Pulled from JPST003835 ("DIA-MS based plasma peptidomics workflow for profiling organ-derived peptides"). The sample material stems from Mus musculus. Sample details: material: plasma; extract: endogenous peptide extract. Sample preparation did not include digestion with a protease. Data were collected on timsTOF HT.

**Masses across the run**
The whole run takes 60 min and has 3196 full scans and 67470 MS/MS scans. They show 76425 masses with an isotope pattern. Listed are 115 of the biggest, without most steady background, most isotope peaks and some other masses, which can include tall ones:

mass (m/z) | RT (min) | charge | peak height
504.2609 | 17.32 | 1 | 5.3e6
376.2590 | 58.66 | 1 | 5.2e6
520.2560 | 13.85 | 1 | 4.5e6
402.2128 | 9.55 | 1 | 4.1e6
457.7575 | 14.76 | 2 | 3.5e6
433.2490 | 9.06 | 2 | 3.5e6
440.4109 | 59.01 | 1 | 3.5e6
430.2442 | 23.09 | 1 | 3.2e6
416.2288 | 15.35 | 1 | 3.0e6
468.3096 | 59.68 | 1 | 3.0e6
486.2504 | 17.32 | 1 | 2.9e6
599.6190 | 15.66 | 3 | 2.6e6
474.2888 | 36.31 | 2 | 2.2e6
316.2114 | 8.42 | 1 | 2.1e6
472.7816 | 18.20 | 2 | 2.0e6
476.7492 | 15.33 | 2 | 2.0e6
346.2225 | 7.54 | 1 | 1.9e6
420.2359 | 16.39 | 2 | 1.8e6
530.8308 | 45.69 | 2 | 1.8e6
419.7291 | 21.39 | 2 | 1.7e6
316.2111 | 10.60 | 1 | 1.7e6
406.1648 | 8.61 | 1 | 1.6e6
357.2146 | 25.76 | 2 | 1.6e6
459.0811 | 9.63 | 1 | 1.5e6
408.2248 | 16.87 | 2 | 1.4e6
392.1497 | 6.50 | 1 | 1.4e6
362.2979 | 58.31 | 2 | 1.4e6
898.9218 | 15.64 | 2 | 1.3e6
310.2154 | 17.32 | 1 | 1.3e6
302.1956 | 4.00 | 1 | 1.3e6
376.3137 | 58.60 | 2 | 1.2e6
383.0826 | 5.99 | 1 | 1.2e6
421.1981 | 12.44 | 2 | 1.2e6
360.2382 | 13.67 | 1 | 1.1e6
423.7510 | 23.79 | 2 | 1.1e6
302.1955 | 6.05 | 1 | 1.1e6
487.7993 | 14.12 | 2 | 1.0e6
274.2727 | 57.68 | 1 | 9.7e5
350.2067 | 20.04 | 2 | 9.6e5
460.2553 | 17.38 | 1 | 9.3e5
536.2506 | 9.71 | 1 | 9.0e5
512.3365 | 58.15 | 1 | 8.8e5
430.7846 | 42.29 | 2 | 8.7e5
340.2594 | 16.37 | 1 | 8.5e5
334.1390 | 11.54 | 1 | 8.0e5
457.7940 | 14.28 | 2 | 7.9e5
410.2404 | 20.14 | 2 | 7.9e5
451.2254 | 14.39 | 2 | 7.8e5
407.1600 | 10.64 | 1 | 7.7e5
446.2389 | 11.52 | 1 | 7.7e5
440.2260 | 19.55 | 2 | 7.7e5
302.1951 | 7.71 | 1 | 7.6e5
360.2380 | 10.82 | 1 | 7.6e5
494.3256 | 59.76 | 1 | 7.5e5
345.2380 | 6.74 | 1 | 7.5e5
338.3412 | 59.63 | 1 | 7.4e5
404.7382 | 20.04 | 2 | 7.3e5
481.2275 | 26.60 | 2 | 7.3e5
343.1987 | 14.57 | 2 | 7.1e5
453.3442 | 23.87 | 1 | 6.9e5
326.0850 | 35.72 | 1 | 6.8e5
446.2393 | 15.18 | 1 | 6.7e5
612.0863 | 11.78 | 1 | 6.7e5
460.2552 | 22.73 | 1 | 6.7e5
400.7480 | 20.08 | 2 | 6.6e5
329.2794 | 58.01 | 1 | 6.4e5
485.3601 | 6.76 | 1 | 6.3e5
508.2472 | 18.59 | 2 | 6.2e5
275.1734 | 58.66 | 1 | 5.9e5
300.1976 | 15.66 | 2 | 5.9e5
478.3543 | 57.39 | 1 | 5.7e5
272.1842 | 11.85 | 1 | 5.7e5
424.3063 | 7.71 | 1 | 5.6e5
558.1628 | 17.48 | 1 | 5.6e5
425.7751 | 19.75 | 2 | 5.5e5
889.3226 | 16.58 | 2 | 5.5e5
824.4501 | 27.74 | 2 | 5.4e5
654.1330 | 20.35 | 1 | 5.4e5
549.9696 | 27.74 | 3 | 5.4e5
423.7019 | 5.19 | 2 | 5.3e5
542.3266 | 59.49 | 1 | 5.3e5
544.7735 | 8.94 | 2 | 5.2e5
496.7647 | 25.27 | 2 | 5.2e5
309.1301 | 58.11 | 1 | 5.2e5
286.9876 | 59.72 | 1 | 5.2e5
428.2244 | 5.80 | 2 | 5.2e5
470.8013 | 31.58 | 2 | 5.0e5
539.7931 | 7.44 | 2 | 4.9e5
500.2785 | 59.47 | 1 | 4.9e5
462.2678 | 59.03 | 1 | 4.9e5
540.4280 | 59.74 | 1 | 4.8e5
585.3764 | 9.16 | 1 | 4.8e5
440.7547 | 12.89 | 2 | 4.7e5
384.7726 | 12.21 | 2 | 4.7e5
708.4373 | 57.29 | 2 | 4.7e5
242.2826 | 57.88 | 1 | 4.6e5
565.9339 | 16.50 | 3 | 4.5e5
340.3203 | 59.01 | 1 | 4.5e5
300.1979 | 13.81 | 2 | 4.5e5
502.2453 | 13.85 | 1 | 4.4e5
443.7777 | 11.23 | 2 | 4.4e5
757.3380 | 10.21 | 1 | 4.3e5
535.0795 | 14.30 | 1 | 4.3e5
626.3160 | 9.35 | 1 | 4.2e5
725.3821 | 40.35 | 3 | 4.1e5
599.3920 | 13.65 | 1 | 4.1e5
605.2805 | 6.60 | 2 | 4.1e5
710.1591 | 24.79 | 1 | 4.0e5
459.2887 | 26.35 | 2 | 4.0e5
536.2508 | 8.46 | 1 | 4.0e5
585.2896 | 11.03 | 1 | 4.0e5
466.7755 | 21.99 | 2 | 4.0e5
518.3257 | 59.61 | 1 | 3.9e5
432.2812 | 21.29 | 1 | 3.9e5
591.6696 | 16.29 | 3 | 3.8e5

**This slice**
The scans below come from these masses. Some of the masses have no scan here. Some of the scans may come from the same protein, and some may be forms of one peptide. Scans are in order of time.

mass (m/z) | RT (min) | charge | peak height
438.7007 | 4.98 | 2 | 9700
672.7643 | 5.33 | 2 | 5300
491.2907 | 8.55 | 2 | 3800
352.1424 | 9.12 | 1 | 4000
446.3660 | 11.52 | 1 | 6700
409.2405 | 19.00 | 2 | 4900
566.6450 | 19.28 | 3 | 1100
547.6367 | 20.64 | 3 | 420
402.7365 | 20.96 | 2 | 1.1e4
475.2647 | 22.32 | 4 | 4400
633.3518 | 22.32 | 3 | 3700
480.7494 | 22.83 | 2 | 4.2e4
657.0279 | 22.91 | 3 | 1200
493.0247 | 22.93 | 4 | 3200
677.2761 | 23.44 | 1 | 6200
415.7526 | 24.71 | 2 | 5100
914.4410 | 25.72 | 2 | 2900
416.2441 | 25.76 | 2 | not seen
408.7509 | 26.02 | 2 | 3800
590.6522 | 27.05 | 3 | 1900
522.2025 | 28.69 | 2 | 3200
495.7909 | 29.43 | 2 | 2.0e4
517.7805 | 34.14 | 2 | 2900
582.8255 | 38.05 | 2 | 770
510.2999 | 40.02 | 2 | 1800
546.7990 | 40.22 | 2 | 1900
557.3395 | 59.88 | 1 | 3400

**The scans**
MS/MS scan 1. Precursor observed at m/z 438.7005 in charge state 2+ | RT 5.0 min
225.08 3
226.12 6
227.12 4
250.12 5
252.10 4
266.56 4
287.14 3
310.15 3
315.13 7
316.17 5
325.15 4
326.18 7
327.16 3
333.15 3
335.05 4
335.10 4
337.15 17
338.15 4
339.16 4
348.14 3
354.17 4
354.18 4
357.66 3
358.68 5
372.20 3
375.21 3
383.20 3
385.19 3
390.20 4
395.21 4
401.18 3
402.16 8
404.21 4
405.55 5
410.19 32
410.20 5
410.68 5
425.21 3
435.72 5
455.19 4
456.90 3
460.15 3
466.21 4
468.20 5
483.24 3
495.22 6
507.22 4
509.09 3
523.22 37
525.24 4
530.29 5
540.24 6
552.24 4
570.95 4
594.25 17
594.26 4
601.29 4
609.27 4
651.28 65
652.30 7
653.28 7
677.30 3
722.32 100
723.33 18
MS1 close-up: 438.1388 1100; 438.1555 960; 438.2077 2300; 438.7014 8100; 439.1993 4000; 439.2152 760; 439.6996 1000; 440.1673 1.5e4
Fragment assignments:
| m/z | ion |
|---|---|
| 250.12 | y2 |
| 337.15 | y3 |
| 523.22 | y5 |
| 594.25 | y6 |
| 651.28 | y7 |
| 722.32 | y8 |
| 410.19 | y9^2 |
| 226.12 | b3 |
| 354.18 | b5 |
| 540.24 | b7 |
| 401.18 | y9-H2O^2 |
| 609.27 | b8-H2O |
| 326.18 | a5 |
Leading candidate: GPAGAGESKC
Probability correct: 0.95

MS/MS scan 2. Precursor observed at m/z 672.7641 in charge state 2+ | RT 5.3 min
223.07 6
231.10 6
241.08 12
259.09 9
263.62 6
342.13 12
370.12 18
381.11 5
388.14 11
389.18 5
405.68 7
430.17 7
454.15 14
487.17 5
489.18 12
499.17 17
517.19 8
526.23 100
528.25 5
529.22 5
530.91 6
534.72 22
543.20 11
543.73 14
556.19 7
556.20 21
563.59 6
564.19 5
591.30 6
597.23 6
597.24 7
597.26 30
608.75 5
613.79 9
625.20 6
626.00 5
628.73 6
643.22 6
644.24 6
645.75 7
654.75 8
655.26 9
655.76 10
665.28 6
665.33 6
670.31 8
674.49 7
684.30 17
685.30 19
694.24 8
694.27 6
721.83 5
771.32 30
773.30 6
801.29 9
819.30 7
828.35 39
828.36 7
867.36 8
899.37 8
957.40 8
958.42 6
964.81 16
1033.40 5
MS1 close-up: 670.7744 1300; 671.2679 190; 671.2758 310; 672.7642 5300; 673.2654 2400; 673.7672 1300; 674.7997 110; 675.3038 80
Fragment assignments:
| m/z | ion |
|---|---|
| 526.23 | y5 |
| 597.26 | y6 |
| 684.30 | y7 |
| 771.32 | y8 |
| 828.35 | y9 |
| 957.40 | y10 |
| 259.09 | b2 |
| 388.14 | b3 |
| 819.30 | b8 |
| 405.68 | y9-H2O^2 |
| 534.72 | y11-H2O^2 |
| 241.08 | b2-H2O |
| 370.12 | b3-H2O |
| 499.17 | b4-H2O |
| 556.19 | b5-H2O |
| 643.22 | b6-H2O |
| 801.29 | b8-H2O |
Leading candidate: EEEEGSSAPEGSH
Probability correct: 0.99

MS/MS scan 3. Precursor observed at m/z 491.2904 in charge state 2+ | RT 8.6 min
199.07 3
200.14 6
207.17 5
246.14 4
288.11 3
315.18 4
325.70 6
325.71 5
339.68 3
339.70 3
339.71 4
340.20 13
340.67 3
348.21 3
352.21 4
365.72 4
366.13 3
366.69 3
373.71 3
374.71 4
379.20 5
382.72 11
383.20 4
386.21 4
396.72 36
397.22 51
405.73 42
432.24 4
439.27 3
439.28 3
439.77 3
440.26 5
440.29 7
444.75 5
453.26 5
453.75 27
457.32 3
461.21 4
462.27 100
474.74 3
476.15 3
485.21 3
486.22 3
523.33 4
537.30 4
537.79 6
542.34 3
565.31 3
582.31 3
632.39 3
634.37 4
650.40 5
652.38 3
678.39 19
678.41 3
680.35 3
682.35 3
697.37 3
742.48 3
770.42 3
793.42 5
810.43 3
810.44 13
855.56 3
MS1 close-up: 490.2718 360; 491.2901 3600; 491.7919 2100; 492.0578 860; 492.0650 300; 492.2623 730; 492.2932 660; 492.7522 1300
Fragment assignments: -
Leading candidate: not identified

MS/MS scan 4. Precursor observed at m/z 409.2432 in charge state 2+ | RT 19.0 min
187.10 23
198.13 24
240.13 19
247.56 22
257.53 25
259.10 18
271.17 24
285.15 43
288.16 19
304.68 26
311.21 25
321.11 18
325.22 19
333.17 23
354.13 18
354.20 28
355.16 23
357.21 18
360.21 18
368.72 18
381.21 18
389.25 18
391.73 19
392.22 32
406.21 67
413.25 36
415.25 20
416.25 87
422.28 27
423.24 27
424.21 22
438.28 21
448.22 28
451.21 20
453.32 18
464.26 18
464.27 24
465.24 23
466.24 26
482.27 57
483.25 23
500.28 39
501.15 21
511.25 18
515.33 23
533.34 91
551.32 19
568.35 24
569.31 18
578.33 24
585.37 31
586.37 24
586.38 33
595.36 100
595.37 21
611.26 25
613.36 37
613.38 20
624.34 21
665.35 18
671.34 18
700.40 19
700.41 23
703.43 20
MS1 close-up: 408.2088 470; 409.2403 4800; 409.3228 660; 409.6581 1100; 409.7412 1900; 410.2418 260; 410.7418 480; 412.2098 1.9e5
Fragment assignments:
| m/z | ion |
|---|---|
| 533.34 | y5 |
| 703.43 | y7 |
| 285.15 | b3 |
| 413.25 | b4 |
| 500.28 | b5 |
| 613.36 | b6 |
| 700.40 | b7 |
| 187.10 | y2-H2O |
| 515.33 | y5-H2O |
| 198.13 | b4-H2O^2 |
| 482.27 | b5-H2O |
| 483.25 | b5-NH3 |
| 595.36 | b6-H2O |
| 585.37 | a6 |
| 416.25 | int(KSLS) |
Leading candidate: NGLKSLSV
Probability correct: 0.98

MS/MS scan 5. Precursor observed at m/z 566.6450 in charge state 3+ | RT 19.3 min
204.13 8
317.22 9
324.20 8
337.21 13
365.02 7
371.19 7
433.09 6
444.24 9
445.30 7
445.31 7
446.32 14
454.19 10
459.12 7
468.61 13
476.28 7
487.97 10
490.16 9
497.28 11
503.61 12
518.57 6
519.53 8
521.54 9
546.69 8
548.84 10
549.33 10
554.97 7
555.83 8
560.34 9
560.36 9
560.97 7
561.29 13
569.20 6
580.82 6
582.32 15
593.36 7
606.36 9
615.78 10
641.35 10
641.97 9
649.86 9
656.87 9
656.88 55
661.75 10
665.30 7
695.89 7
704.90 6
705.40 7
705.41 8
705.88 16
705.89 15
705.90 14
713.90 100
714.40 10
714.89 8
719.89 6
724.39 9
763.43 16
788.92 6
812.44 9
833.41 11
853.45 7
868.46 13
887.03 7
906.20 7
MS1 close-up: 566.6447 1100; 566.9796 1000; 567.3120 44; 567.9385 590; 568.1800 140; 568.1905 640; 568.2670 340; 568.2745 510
Fragment assignments:
| m/z | ion |
|---|---|
| 204.13 | y2 |
| 445.31 | y4 |
| 560.34 | y5 |
| 337.21 | y6^2 |
| 548.84 | y10^2 |
| 606.36 | y11^2 |
| 656.88 | y12^2 |
| 713.90 | y13^2 |
| 763.43 | y14^2 |
| 704.90 | y13-H2O^2 |
| 705.40 | y13-NH3^2 |
| 812.44 | y15-NH3^2 |
| 561.29 | b11-NH3^2 |
| 560.97 | prec-NH3^3 |
Leading candidate: GDVNTDRPGLLDLKGK
Probability correct: 0.99

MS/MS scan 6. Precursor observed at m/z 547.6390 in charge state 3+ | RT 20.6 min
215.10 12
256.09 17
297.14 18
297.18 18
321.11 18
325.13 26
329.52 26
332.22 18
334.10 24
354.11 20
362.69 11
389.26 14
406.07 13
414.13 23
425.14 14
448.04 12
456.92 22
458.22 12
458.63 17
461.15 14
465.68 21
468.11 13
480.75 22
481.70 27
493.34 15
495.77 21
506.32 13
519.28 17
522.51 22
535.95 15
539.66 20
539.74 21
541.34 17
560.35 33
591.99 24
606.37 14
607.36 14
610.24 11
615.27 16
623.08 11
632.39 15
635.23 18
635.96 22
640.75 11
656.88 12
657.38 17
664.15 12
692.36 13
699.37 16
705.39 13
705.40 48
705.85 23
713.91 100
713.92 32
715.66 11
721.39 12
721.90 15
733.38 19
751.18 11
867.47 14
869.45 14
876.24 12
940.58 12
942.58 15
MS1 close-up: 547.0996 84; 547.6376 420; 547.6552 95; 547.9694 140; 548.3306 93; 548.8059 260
Against scan 5, this peptide measures about 57.02 Da lighter. The peaks in common include that scan's y5, y11^2, y12^2 and y13^2.
Fragment assignments:
| m/z | ion |
|---|---|
| 332.22 | y3 |
| 560.35 | y5 |
| 940.58 | y9 |
| 606.37 | y11^2 |
| 656.88 | y12^2 |
| 713.91 | y13^2 |
| 215.10 | b2 |
| 705.39 | y13-NH3^2 |
| 657.38 | y12^2 M+1 |
Leading candidate: DVNTDRPGLLDLKGK
Probability correct: 0.90

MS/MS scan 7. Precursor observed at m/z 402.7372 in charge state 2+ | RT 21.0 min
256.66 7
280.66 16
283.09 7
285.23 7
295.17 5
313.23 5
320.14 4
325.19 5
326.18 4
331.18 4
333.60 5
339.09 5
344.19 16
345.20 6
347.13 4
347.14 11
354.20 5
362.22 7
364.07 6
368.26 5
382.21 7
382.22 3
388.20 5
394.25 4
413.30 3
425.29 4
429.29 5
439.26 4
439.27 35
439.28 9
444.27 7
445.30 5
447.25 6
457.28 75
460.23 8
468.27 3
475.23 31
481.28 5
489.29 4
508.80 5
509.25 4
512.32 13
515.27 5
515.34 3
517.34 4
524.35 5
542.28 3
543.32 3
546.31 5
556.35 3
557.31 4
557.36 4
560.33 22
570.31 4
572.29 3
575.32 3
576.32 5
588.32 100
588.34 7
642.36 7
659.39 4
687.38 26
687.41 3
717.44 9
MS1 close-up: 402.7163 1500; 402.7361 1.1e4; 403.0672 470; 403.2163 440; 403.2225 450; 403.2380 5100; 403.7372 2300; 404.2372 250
Fragment assignments:
| m/z | ion |
|---|---|
| 717.44 | y7 |
| 344.19 | b4 |
| 457.28 | b5 |
| 588.32 | b6 |
| 687.38 | b7 |
| 326.18 | b4-H2O |
| 439.27 | b5-H2O |
| 570.31 | b6-H2O |
| 429.29 | a5 |
| 560.33 | a6 |
| 659.39 | a7 |
Leading candidate: SGAKIMVV
Probability correct: 0.75
Other contenders: TKNIMVV (prob. 0.15)

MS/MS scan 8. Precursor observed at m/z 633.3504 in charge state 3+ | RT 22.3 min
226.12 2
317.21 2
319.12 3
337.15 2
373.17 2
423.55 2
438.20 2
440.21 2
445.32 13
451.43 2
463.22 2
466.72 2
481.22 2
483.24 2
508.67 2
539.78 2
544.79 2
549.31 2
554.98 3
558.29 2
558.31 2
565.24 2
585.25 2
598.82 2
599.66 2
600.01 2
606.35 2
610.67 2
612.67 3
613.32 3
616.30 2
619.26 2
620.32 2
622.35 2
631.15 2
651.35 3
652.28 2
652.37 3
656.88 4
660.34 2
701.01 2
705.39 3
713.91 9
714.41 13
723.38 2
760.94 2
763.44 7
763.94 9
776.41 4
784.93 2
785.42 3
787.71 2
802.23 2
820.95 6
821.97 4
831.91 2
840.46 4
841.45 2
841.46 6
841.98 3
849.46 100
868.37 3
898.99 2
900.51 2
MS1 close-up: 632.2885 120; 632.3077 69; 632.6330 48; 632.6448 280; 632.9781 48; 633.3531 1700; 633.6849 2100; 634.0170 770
Relative to scan 5, the neutral mass is about 200.12 Da heavier. Recurring here: scan 5's y4, y11^2, y12^2, y13^2 and y14^2.
Fragment assignments:
| m/z | ion |
|---|---|
| 445.32 | y4 |
| 606.35 | y11^2 |
| 656.88 | y12^2 |
| 713.91 | y13^2 |
| 763.44 | y14^2 |
| 820.95 | y15^2 |
| 849.46 | y16^2 |
| 898.99 | y17^2 |
| 373.17 | b4 |
| 613.32 | b12^2 |
| 705.39 | y13-NH3^2 |
| 840.46 | y16-H2O^2 |
| 714.41 | y13^2 M+1 |
| 763.94 | y14^2 M+1 |
Leading candidate: TVGDVNTDRPGLLDLKGK
Probability correct: 0.99

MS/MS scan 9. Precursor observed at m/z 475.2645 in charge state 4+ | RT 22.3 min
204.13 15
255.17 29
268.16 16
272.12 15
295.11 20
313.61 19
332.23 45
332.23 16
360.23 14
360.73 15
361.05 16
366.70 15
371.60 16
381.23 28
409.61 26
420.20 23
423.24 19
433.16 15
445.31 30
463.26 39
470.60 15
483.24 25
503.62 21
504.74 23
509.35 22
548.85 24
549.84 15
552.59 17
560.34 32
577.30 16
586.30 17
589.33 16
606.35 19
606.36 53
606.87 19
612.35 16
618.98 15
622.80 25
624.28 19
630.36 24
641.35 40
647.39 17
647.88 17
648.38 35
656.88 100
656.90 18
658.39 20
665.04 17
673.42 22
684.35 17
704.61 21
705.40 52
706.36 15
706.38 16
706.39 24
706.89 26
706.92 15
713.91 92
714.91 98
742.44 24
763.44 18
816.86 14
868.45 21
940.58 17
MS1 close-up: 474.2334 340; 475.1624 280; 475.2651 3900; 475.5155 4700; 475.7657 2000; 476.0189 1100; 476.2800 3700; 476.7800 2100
Same neutral mass as scan 8, at another charge and at about the same time. Recurring here: that scan's y4, y11^2, y12^2, y13^2 and y14^2.
Fragment assignments:
| m/z | ion |
|---|---|
| 204.13 | y2 |
| 332.23 | y3 |
| 445.31 | y4 |
| 560.34 | y5 |
| 673.42 | y6 |
| 940.58 | y9 |
| 548.85 | y10^2 |
| 606.36 | y11^2 |
| 656.88 | y12^2 |
| 713.91 | y13^2 |
| 763.44 | y14^2 |
| 647.88 | y12-H2O^2 |
| 648.38 | y12-NH3^2 |
| 272.12 | int(VGD) |
Leading candidate: TVGDVNTDRPGLLDLKGK
Probability correct: 0.99

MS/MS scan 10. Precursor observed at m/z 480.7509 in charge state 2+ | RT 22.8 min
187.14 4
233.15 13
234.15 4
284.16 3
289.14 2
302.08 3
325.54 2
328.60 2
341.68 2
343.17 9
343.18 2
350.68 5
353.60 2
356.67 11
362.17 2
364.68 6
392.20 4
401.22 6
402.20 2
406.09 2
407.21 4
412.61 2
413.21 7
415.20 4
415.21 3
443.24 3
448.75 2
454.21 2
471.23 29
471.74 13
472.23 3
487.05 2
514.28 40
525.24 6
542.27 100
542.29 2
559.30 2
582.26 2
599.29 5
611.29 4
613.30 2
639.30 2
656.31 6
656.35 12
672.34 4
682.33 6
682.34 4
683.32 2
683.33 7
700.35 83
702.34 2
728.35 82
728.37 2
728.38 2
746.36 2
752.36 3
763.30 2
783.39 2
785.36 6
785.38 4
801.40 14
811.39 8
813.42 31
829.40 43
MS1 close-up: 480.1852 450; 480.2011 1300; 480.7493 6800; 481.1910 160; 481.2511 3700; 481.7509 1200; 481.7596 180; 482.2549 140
Fragment assignments:
| m/z | ion |
|---|---|
| 233.15 | y2 |
| 343.17 | b3 |
| 471.23 | b4 |
| 542.27 | b5 |
| 728.35 | b6 |
| 364.68 | b6^2 |
| 829.40 | b7 |
| 415.20 | b7^2 |
| 401.22 | y3-H2O |
| 525.24 | b5-NH3 |
| 811.39 | b7-H2O |
| 443.24 | a4 |
| 514.28 | a5 |
| 700.35 | a6 |
| 801.40 | a7 |
| 471.74 | prec-H2O^2 |
| 234.15 | y2 M+1 |
Leading candidate: RGEQAWTL
Probability correct: 0.98

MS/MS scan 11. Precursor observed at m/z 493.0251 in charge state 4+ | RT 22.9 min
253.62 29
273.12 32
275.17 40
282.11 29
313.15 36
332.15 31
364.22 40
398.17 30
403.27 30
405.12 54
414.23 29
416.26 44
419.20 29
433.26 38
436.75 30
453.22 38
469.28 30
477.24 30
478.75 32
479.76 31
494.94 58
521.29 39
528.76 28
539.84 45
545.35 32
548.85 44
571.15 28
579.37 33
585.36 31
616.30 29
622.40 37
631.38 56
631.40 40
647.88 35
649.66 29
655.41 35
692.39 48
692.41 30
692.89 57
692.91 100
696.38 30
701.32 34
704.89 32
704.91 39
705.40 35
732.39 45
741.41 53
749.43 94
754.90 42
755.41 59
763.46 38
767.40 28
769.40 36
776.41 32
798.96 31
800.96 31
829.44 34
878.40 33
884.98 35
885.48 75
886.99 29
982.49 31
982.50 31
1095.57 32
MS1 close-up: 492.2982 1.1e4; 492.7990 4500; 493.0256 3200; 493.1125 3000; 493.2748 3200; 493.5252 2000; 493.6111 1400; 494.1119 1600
Compared with scan 8, the neutral mass is about 71.04 Da heavier. Moved by the same mass, divided by the ion's charge: scan 8's y12^2 to 692.39 (y13^2 here), y13^2 to 749.43 (y14^2 here), y14^2 to 798.96 (y15^2 here), y16^2 to 884.98 (y17^2 here).
Fragment assignments:
| m/z | ion |
|---|---|
| 275.17 | y3 |
| 403.27 | y4 |
| 631.38 | y6 |
| 692.39 | y13^2 |
| 749.43 | y14^2 |
| 798.96 | y15^2 |
| 884.98 | y17^2 |
| 364.22 | y7-NH3^2 |
| 692.89 | y13^2 M+1 |
Leading candidate: TVGDVNTDRPGLLDLKGKA
Probability correct: 0.90

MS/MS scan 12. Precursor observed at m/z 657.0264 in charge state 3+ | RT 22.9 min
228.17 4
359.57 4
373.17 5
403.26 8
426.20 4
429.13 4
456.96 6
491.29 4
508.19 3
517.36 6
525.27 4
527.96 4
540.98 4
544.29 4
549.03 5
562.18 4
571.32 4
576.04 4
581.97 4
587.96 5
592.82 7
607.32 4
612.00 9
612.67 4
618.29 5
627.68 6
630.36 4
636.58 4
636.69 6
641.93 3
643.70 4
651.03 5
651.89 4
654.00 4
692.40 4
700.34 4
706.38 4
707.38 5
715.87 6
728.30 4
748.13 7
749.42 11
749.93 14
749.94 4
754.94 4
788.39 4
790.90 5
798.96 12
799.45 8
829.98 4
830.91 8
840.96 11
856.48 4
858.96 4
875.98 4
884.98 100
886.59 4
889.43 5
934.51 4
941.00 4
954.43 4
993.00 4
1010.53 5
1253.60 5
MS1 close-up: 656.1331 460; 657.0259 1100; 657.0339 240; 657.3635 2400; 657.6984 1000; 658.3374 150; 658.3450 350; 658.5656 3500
The same neutral mass as scan 11, at another charge and at about the same time. The peaks in common include that scan's y4, y13^2, y14^2, y15^2 and y17^2.
Fragment assignments:
| m/z | ion |
|---|---|
| 403.26 | y4 |
| 692.40 | y13^2 |
| 749.42 | y14^2 |
| 798.96 | y15^2 |
| 856.48 | y16^2 |
| 571.32 | y16^3 |
| 884.98 | y17^2 |
| 934.51 | y18^2 |
| 373.17 | b4 |
| 875.98 | y17-H2O^2 |
| 651.03 | prec-H2O^3 |
| 749.93 | y14^2 M+1 |
Leading candidate: TVGDVNTDRPGLLDLKGKA
Probability correct: 0.90

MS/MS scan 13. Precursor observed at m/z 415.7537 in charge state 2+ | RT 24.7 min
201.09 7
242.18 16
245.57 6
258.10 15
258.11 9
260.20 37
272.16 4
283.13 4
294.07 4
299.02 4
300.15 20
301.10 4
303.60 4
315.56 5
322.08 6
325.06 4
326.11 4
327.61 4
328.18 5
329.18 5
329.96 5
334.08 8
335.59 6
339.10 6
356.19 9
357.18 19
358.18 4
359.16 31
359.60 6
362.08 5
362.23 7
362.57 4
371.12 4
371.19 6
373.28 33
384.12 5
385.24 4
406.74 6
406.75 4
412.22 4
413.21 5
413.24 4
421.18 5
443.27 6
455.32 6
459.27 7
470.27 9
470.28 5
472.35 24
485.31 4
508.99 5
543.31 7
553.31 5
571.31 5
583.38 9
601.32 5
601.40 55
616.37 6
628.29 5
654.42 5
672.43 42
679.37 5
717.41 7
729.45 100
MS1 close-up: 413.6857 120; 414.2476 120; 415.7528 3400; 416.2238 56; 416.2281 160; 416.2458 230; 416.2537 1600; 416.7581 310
Fragment assignments:
| m/z | ion |
|---|---|
| 260.20 | y2 |
| 373.28 | y3 |
| 472.35 | y4 |
| 601.40 | y5 |
| 672.43 | y6 |
| 729.45 | y7 |
| 359.16 | b4 |
| 571.31 | b6 |
| 242.18 | y2-H2O |
| 583.38 | y5-H2O |
| 654.42 | y6-H2O |
| 543.31 | a6 |
| 406.75 | prec-H2O^2 |
| 201.09 | int(AE) |
| 300.15 | int(AEV) |
| 357.18 | int(GAEV) |
| 413.24 | int(AEVL) |
Leading candidate: TGAEVLKL
Probability correct: 0.99

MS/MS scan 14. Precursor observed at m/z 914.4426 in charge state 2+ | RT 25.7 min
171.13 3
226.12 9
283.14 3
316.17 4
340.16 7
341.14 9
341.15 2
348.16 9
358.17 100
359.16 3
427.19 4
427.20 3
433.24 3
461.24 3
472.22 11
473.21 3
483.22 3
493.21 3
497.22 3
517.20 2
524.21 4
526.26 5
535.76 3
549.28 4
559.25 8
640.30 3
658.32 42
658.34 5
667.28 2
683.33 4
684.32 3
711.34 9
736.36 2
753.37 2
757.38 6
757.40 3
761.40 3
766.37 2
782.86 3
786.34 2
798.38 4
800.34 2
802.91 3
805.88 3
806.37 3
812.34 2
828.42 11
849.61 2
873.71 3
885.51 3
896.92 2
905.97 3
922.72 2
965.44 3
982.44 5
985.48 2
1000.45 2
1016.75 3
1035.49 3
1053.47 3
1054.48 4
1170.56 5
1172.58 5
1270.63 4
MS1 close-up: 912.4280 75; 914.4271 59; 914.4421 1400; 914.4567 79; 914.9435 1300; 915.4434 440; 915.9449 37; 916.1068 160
Fragment assignments:
| m/z | ion |
|---|---|
| 358.17 | y3 |
| 472.22 | y4 |
| 559.25 | y5 |
| 658.32 | y6 |
| 757.38 | y7 |
| 828.42 | y8 |
| 461.24 | b4 |
| 711.34 | b6 |
| 798.38 | b7 |
| 1000.45 | b9 |
| 1170.56 | b11 |
| 340.16 | y3-H2O |
| 341.14 | y3-NH3 |
| 640.30 | y6-H2O |
| 982.44 | b9-H2O |
| 1053.47 | b10-H2O |
| 433.24 | a4 |
| 226.12 | int(PQ) |
| 348.16 | int(SPY) |
| 427.19 | int(SNPQ) |
| 1054.48 | b10-H2O M+1 |
Leading candidate: LSPYSYSTTAVVSNPQN
Probability correct: 0.99

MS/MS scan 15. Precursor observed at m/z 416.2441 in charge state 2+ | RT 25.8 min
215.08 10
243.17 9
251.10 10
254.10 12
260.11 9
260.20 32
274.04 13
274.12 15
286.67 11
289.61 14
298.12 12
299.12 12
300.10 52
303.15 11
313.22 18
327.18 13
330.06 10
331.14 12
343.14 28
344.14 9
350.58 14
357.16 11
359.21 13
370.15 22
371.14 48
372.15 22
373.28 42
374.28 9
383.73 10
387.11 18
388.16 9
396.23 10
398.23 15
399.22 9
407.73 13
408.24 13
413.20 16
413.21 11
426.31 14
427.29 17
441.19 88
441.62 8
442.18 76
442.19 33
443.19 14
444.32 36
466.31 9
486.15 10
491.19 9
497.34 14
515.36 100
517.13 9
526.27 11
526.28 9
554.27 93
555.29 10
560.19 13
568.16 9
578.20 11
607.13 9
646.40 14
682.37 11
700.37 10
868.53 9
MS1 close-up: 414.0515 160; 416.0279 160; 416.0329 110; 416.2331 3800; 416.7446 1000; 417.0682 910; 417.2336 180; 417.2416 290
Fragment assignments:
| m/z | ion |
|---|---|
| 260.20 | y2 |
| 373.28 | y3 |
| 444.32 | y4 |
| 515.36 | y5 |
| 646.40 | y6 |
| 388.16 | b4 |
| 700.37 | b7 |
| 243.17 | y2-NH3 |
| 426.31 | y4-H2O |
| 427.29 | y4-NH3 |
| 299.12 | b3-H2O |
| 300.10 | b3-NH3 |
| 370.15 | b4-H2O |
| 371.14 | b4-NH3 |
| 441.19 | b5-H2O |
| 442.18 | b5-NH3 |
| 554.27 | b6-H2O |
| 682.37 | b7-H2O |
| 407.73 | prec-NH3^2 |
| 274.12 | int(MAA) |
| 313.22 | int(ALK) |
| 331.14 | int(GMAA) |
Leading candidate: QGMAALKL
Probability correct: 0.99

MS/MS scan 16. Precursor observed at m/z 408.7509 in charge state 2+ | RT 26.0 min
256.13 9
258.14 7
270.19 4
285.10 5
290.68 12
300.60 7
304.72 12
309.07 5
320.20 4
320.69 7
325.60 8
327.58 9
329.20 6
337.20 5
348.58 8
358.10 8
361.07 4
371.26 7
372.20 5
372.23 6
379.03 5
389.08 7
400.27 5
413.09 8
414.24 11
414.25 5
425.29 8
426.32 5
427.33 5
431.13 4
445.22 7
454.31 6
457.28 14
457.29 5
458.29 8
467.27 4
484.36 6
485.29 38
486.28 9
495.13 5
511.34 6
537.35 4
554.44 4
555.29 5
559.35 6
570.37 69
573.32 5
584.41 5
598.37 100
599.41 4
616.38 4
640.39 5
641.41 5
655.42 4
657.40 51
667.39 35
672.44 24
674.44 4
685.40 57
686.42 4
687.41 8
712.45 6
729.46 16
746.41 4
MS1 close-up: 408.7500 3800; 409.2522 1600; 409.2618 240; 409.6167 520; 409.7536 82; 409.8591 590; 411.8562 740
Fragment assignments:
| m/z | ion |
|---|---|
| 559.35 | y5 |
| 672.44 | y6 |
| 729.46 | y7 |
| 258.14 | b3 |
| 414.24 | b4 |
| 485.29 | b5 |
| 598.37 | b6 |
| 685.40 | b7 |
| 655.42 | y6-NH3 |
| 712.45 | y7-NH3 |
| 467.27 | b5-H2O |
| 290.68 | b6-H2O^2 |
| 667.39 | b7-H2O |
| 570.37 | a6 |
| 657.40 | a7 |
| 270.19 | int(LR) |
Leading candidate: SGLRALSI
Probability correct: 0.99

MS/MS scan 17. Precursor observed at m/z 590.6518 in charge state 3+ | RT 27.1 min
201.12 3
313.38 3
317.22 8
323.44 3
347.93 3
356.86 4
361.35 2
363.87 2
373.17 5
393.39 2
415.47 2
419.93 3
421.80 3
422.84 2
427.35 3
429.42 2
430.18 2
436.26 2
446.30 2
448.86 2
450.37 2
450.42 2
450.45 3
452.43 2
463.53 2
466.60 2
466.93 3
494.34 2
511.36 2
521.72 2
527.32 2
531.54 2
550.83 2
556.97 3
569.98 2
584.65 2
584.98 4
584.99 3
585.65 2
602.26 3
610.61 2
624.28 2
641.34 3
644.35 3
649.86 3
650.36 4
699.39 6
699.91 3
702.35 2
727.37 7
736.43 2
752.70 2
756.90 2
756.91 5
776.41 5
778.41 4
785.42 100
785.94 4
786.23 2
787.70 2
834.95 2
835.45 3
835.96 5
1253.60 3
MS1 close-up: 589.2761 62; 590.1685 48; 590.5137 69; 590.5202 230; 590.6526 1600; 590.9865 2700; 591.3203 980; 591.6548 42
Compared with scan 9, this peptide measures about 128.10 Da lighter. Moved by the same mass, divided by the ion's charge: that scan's y4 to 317.22 (y3 here), y13^2 to 649.86 (y12^2 here), y14^2 to 699.39 (y13^2 here).
Fragment assignments:
| m/z | ion |
|---|---|
| 317.22 | y3 |
| 649.86 | y12^2 |
| 699.39 | y13^2 |
| 756.90 | y14^2 |
| 785.42 | y15^2 |
| 834.95 | y16^2 |
| 556.97 | y16^3 |
| 201.12 | b2 |
| 373.17 | b4 |
| 727.37 | b14^2 |
| 527.32 | y5-H2O |
| 641.34 | y12-NH3^2 |
| 776.41 | y15-H2O^2 |
| 584.65 | prec-H2O^3 |
| 584.98 | prec-NH3^3 |
| 584.99 | prec-H2O^3 M+1 |
| 650.36 | y12^2 M+1 |
| 835.45 | y16^2 M+1 |
| 835.96 | y16^2 M+2 |
Leading candidate: TVGDVNTDRPGLLDLKG
Probability correct: 0.90

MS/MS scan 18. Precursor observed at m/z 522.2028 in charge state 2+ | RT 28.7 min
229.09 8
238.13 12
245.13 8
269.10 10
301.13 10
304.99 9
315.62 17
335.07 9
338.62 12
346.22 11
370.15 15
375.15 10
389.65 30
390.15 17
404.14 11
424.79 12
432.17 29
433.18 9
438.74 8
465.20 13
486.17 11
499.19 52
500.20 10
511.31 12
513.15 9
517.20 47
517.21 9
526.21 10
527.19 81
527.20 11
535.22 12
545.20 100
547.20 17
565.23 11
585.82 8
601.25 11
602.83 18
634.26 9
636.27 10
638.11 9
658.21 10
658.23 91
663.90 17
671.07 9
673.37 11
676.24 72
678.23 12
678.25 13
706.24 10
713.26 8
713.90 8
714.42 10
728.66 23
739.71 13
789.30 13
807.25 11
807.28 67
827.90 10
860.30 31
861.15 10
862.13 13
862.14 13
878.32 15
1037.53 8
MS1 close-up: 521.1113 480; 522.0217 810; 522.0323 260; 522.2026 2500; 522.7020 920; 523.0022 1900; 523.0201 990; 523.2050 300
Fragment assignments:
| m/z | ion |
|---|---|
| 636.27 | y5 |
| 545.20 | b4 |
| 676.24 | b5 |
| 807.28 | b6 |
| 878.32 | b7 |
| 527.19 | b4-H2O |
| 658.23 | b5-H2O |
| 517.20 | a4 |
| 301.13 | int(YH) |
| 432.17 | int(YHM) |
| 547.20 | int(DYHM) |
Leading candidate: EDYHMMAF
Probability correct: 0.98

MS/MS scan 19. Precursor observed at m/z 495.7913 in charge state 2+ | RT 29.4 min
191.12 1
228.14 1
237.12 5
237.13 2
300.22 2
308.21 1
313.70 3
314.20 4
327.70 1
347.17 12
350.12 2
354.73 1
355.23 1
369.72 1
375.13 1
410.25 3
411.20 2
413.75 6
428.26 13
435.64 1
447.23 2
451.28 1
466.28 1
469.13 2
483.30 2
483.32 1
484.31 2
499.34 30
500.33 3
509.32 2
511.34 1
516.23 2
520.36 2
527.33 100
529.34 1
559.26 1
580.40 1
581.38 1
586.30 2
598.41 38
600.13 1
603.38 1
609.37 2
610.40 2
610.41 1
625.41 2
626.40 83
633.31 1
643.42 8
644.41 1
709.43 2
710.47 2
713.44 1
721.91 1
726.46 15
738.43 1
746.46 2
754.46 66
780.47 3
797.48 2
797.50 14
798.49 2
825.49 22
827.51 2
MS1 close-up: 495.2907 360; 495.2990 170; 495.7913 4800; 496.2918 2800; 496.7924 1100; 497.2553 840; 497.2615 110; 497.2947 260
Fragment assignments:
| m/z | ion |
|---|---|
| 237.12 | y2 |
| 428.26 | b4 |
| 527.33 | b5 |
| 626.40 | b6 |
| 313.70 | b6^2 |
| 754.46 | b7 |
| 825.49 | b8 |
| 347.17 | y3-H2O |
| 447.23 | y4-NH3 |
| 410.25 | b4-H2O |
| 509.32 | b5-H2O |
| 609.37 | b6-NH3 |
| 499.34 | a5 |
| 598.41 | a6 |
| 726.46 | a7 |
Leading candidate: RGLTVVQAF
Probability correct: 0.98

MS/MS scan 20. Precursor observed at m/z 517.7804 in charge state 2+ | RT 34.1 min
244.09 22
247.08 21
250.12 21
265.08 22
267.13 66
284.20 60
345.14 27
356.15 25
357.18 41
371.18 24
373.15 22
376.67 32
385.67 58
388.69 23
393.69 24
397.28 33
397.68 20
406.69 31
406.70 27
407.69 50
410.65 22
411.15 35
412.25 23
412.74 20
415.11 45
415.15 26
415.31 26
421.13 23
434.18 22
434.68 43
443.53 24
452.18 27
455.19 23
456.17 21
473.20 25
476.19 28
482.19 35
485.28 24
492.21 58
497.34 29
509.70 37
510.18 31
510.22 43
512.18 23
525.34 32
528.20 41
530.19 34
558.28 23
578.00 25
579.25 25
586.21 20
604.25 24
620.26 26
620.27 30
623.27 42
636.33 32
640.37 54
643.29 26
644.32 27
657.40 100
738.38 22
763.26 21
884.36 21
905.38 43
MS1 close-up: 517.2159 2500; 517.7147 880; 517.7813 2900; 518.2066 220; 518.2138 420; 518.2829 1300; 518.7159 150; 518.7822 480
Fragment assignments:
| m/z | ion |
|---|---|
| 267.13 | y2 |
| 510.22 | y4 |
| 284.20 | b3 |
| 397.28 | b4 |
| 525.34 | b5 |
| 640.37 | b6 |
| 492.21 | y4-H2O |
| 620.27 | y5-H2O |
| 497.34 | a5 |
Leading candidate: IGIIQDQTF
Probability correct: 0.98

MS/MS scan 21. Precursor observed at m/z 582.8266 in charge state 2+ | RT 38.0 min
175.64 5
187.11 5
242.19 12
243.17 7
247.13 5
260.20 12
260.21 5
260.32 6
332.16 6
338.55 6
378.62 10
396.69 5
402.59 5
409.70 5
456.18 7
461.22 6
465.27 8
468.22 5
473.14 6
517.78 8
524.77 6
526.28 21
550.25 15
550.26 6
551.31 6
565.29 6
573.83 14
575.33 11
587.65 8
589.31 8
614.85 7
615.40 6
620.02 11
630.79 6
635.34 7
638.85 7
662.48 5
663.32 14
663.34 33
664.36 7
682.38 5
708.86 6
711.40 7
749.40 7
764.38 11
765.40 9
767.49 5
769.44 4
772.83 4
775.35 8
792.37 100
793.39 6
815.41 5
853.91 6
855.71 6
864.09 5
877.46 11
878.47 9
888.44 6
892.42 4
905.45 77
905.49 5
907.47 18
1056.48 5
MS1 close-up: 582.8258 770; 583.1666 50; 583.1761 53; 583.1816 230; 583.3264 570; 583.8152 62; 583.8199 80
Fragment assignments:
| m/z | ion |
|---|---|
| 260.20 | y2 |
| 615.40 | y5 |
| 550.25 | b4 |
| 663.32 | b5 |
| 332.16 | b5^2 |
| 792.37 | b6 |
| 396.69 | b6^2 |
| 905.45 | b7 |
| 242.19 | y2-H2O |
| 243.17 | y2-NH3 |
| 775.35 | b6-NH3 |
| 888.44 | b7-NH3 |
| 764.38 | a6 |
| 877.46 | a7 |
| 573.83 | prec-H2O^2 |
Leading candidate: RDFMLELKL
Probability correct: 0.90

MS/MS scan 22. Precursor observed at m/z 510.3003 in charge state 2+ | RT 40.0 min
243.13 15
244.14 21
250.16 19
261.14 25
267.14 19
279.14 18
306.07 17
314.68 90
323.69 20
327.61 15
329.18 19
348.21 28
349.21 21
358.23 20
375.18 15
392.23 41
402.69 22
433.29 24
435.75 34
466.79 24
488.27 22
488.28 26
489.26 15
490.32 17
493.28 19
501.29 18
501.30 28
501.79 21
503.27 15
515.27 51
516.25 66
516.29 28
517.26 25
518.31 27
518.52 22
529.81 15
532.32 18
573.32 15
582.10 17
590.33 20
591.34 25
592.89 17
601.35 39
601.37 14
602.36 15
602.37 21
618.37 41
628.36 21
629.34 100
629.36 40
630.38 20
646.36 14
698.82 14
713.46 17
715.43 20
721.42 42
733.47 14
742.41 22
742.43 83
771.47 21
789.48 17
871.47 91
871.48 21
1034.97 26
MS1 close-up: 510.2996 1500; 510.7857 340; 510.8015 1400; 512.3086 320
Fragment assignments:
| m/z | ion |
|---|---|
| 261.14 | y2 |
| 721.42 | y6 |
| 267.14 | b5^2 |
| 646.36 | b6 |
| 323.69 | b6^2 |
| 243.13 | y2-H2O |
| 515.27 | b5-H2O |
| 516.25 | b5-NH3 |
| 628.36 | b6-H2O |
| 629.34 | b6-NH3 |
| 314.68 | b6-H2O^2 |
| 871.47 | b8-NH3 |
| 435.75 | b8-H2O^2 |
| 618.37 | a6 |
| 501.29 | prec-H2O^2 |
| 501.79 | prec-H2O^2 M+1 |
Leading candidate: QGLPHLLEL
Probability correct: 0.90

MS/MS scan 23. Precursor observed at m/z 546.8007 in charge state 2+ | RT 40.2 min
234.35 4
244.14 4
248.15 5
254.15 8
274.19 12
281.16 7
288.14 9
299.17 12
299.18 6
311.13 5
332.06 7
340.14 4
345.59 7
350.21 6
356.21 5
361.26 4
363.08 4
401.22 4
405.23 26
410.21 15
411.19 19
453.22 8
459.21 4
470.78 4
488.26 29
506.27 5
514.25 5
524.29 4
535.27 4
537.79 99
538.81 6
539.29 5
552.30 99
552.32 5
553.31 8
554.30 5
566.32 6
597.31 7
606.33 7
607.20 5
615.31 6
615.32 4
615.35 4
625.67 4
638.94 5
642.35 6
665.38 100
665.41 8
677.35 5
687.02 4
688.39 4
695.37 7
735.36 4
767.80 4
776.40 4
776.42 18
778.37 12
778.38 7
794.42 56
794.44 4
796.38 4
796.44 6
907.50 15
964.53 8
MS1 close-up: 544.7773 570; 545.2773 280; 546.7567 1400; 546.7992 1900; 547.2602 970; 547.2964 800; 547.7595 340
Fragment assignments:
| m/z | ion |
|---|---|
| 274.19 | y2 |
| 405.23 | y3 |
| 552.30 | y4 |
| 665.38 | y5 |
| 794.42 | y6 |
| 907.50 | y7 |
| 964.53 | y8 |
| 299.17 | b3 |
| 488.26 | b8^2 |
| 535.27 | y4-NH3 |
| 776.42 | y6-H2O |
| 281.16 | b3-H2O |
| 410.21 | b4-H2O |
| 411.19 | b4-NH3 |
| 537.79 | prec-H2O^2 |
Leading candidate: QGLELFMRV
Probability correct: 0.99

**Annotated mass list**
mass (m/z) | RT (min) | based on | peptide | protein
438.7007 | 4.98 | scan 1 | GPAGAGESKC | Ttr
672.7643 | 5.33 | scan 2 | EEEEGSSAPEGSH | Asprv1
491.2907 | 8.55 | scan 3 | unknown | -
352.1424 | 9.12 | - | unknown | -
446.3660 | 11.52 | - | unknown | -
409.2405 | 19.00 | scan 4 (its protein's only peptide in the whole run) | NGLKSLSV | Skic2 (rests on one peptide)
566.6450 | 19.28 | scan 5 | GDVNTDRPGLLDLKGK | Dbi
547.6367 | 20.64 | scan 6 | DVNTDRPGLLDLKGK | Dbi
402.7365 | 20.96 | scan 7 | SGAKIMVV (uncertain) | Ubfd1, if the peptide is right
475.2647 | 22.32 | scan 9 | TVGDVNTDRPGLLDLKGK | Dbi
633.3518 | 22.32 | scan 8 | TVGDVNTDRPGLLDLKGK | Dbi
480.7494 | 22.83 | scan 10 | RGEQAWTL | Zyg11b
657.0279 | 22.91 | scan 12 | TVGDVNTDRPGLLDLKGKA | Dbi
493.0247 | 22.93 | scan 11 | TVGDVNTDRPGLLDLKGKA | Dbi
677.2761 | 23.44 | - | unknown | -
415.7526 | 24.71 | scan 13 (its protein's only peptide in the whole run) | TGAEVLKL | Rogdi (rests on one peptide)
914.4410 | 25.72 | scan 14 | LSPYSYSTTAVVSNPQN | Ttr
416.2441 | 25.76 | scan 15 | QGMAALKL | Ythdf2
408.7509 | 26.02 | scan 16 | SGLRALSI | Zyg11b
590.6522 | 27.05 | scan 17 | TVGDVNTDRPGLLDLKG | Dbi
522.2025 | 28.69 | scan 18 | EDYHMMAF | Ubfd1
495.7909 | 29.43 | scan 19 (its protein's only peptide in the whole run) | RGLTVVQAF | Fdps (rests on one peptide)
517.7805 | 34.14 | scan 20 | IGIIQDQTF | Tlr5
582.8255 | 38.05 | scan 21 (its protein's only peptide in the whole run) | RDFMLELKL | Gbp4 (or a close relative) (rests on one peptide)
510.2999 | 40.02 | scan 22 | QGLPHLLEL | Tlr5
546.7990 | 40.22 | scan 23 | QGLELFMRV | Zyg11b
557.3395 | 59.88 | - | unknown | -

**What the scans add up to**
- Scans 1 and 14: 2 peptides of Transthyretin (Ttr, P07309). These scans cover residues 21-30 and 131-147 of its 147 residues.
- Scans 5, 6, 8, 9, 11, 12 and 17: 5 peptides of Acyl-CoA-binding protein (Dbi, P31786). These scans cover residues 36-54 of its 87 residues.
- Scans 10, 16 and 23: 3 peptides of Protein zyg-11 homolog B (Zyg11b, Q3UFS0). These scans cover residues 162-169, 539-547 and 612-619 of its 744 residues.
- Scans 20 and 22: 2 peptides of Toll-like receptor 5 (Tlr5, Q9JLF7). These scans cover residues 117-125 and 373-381 of its 859 residues.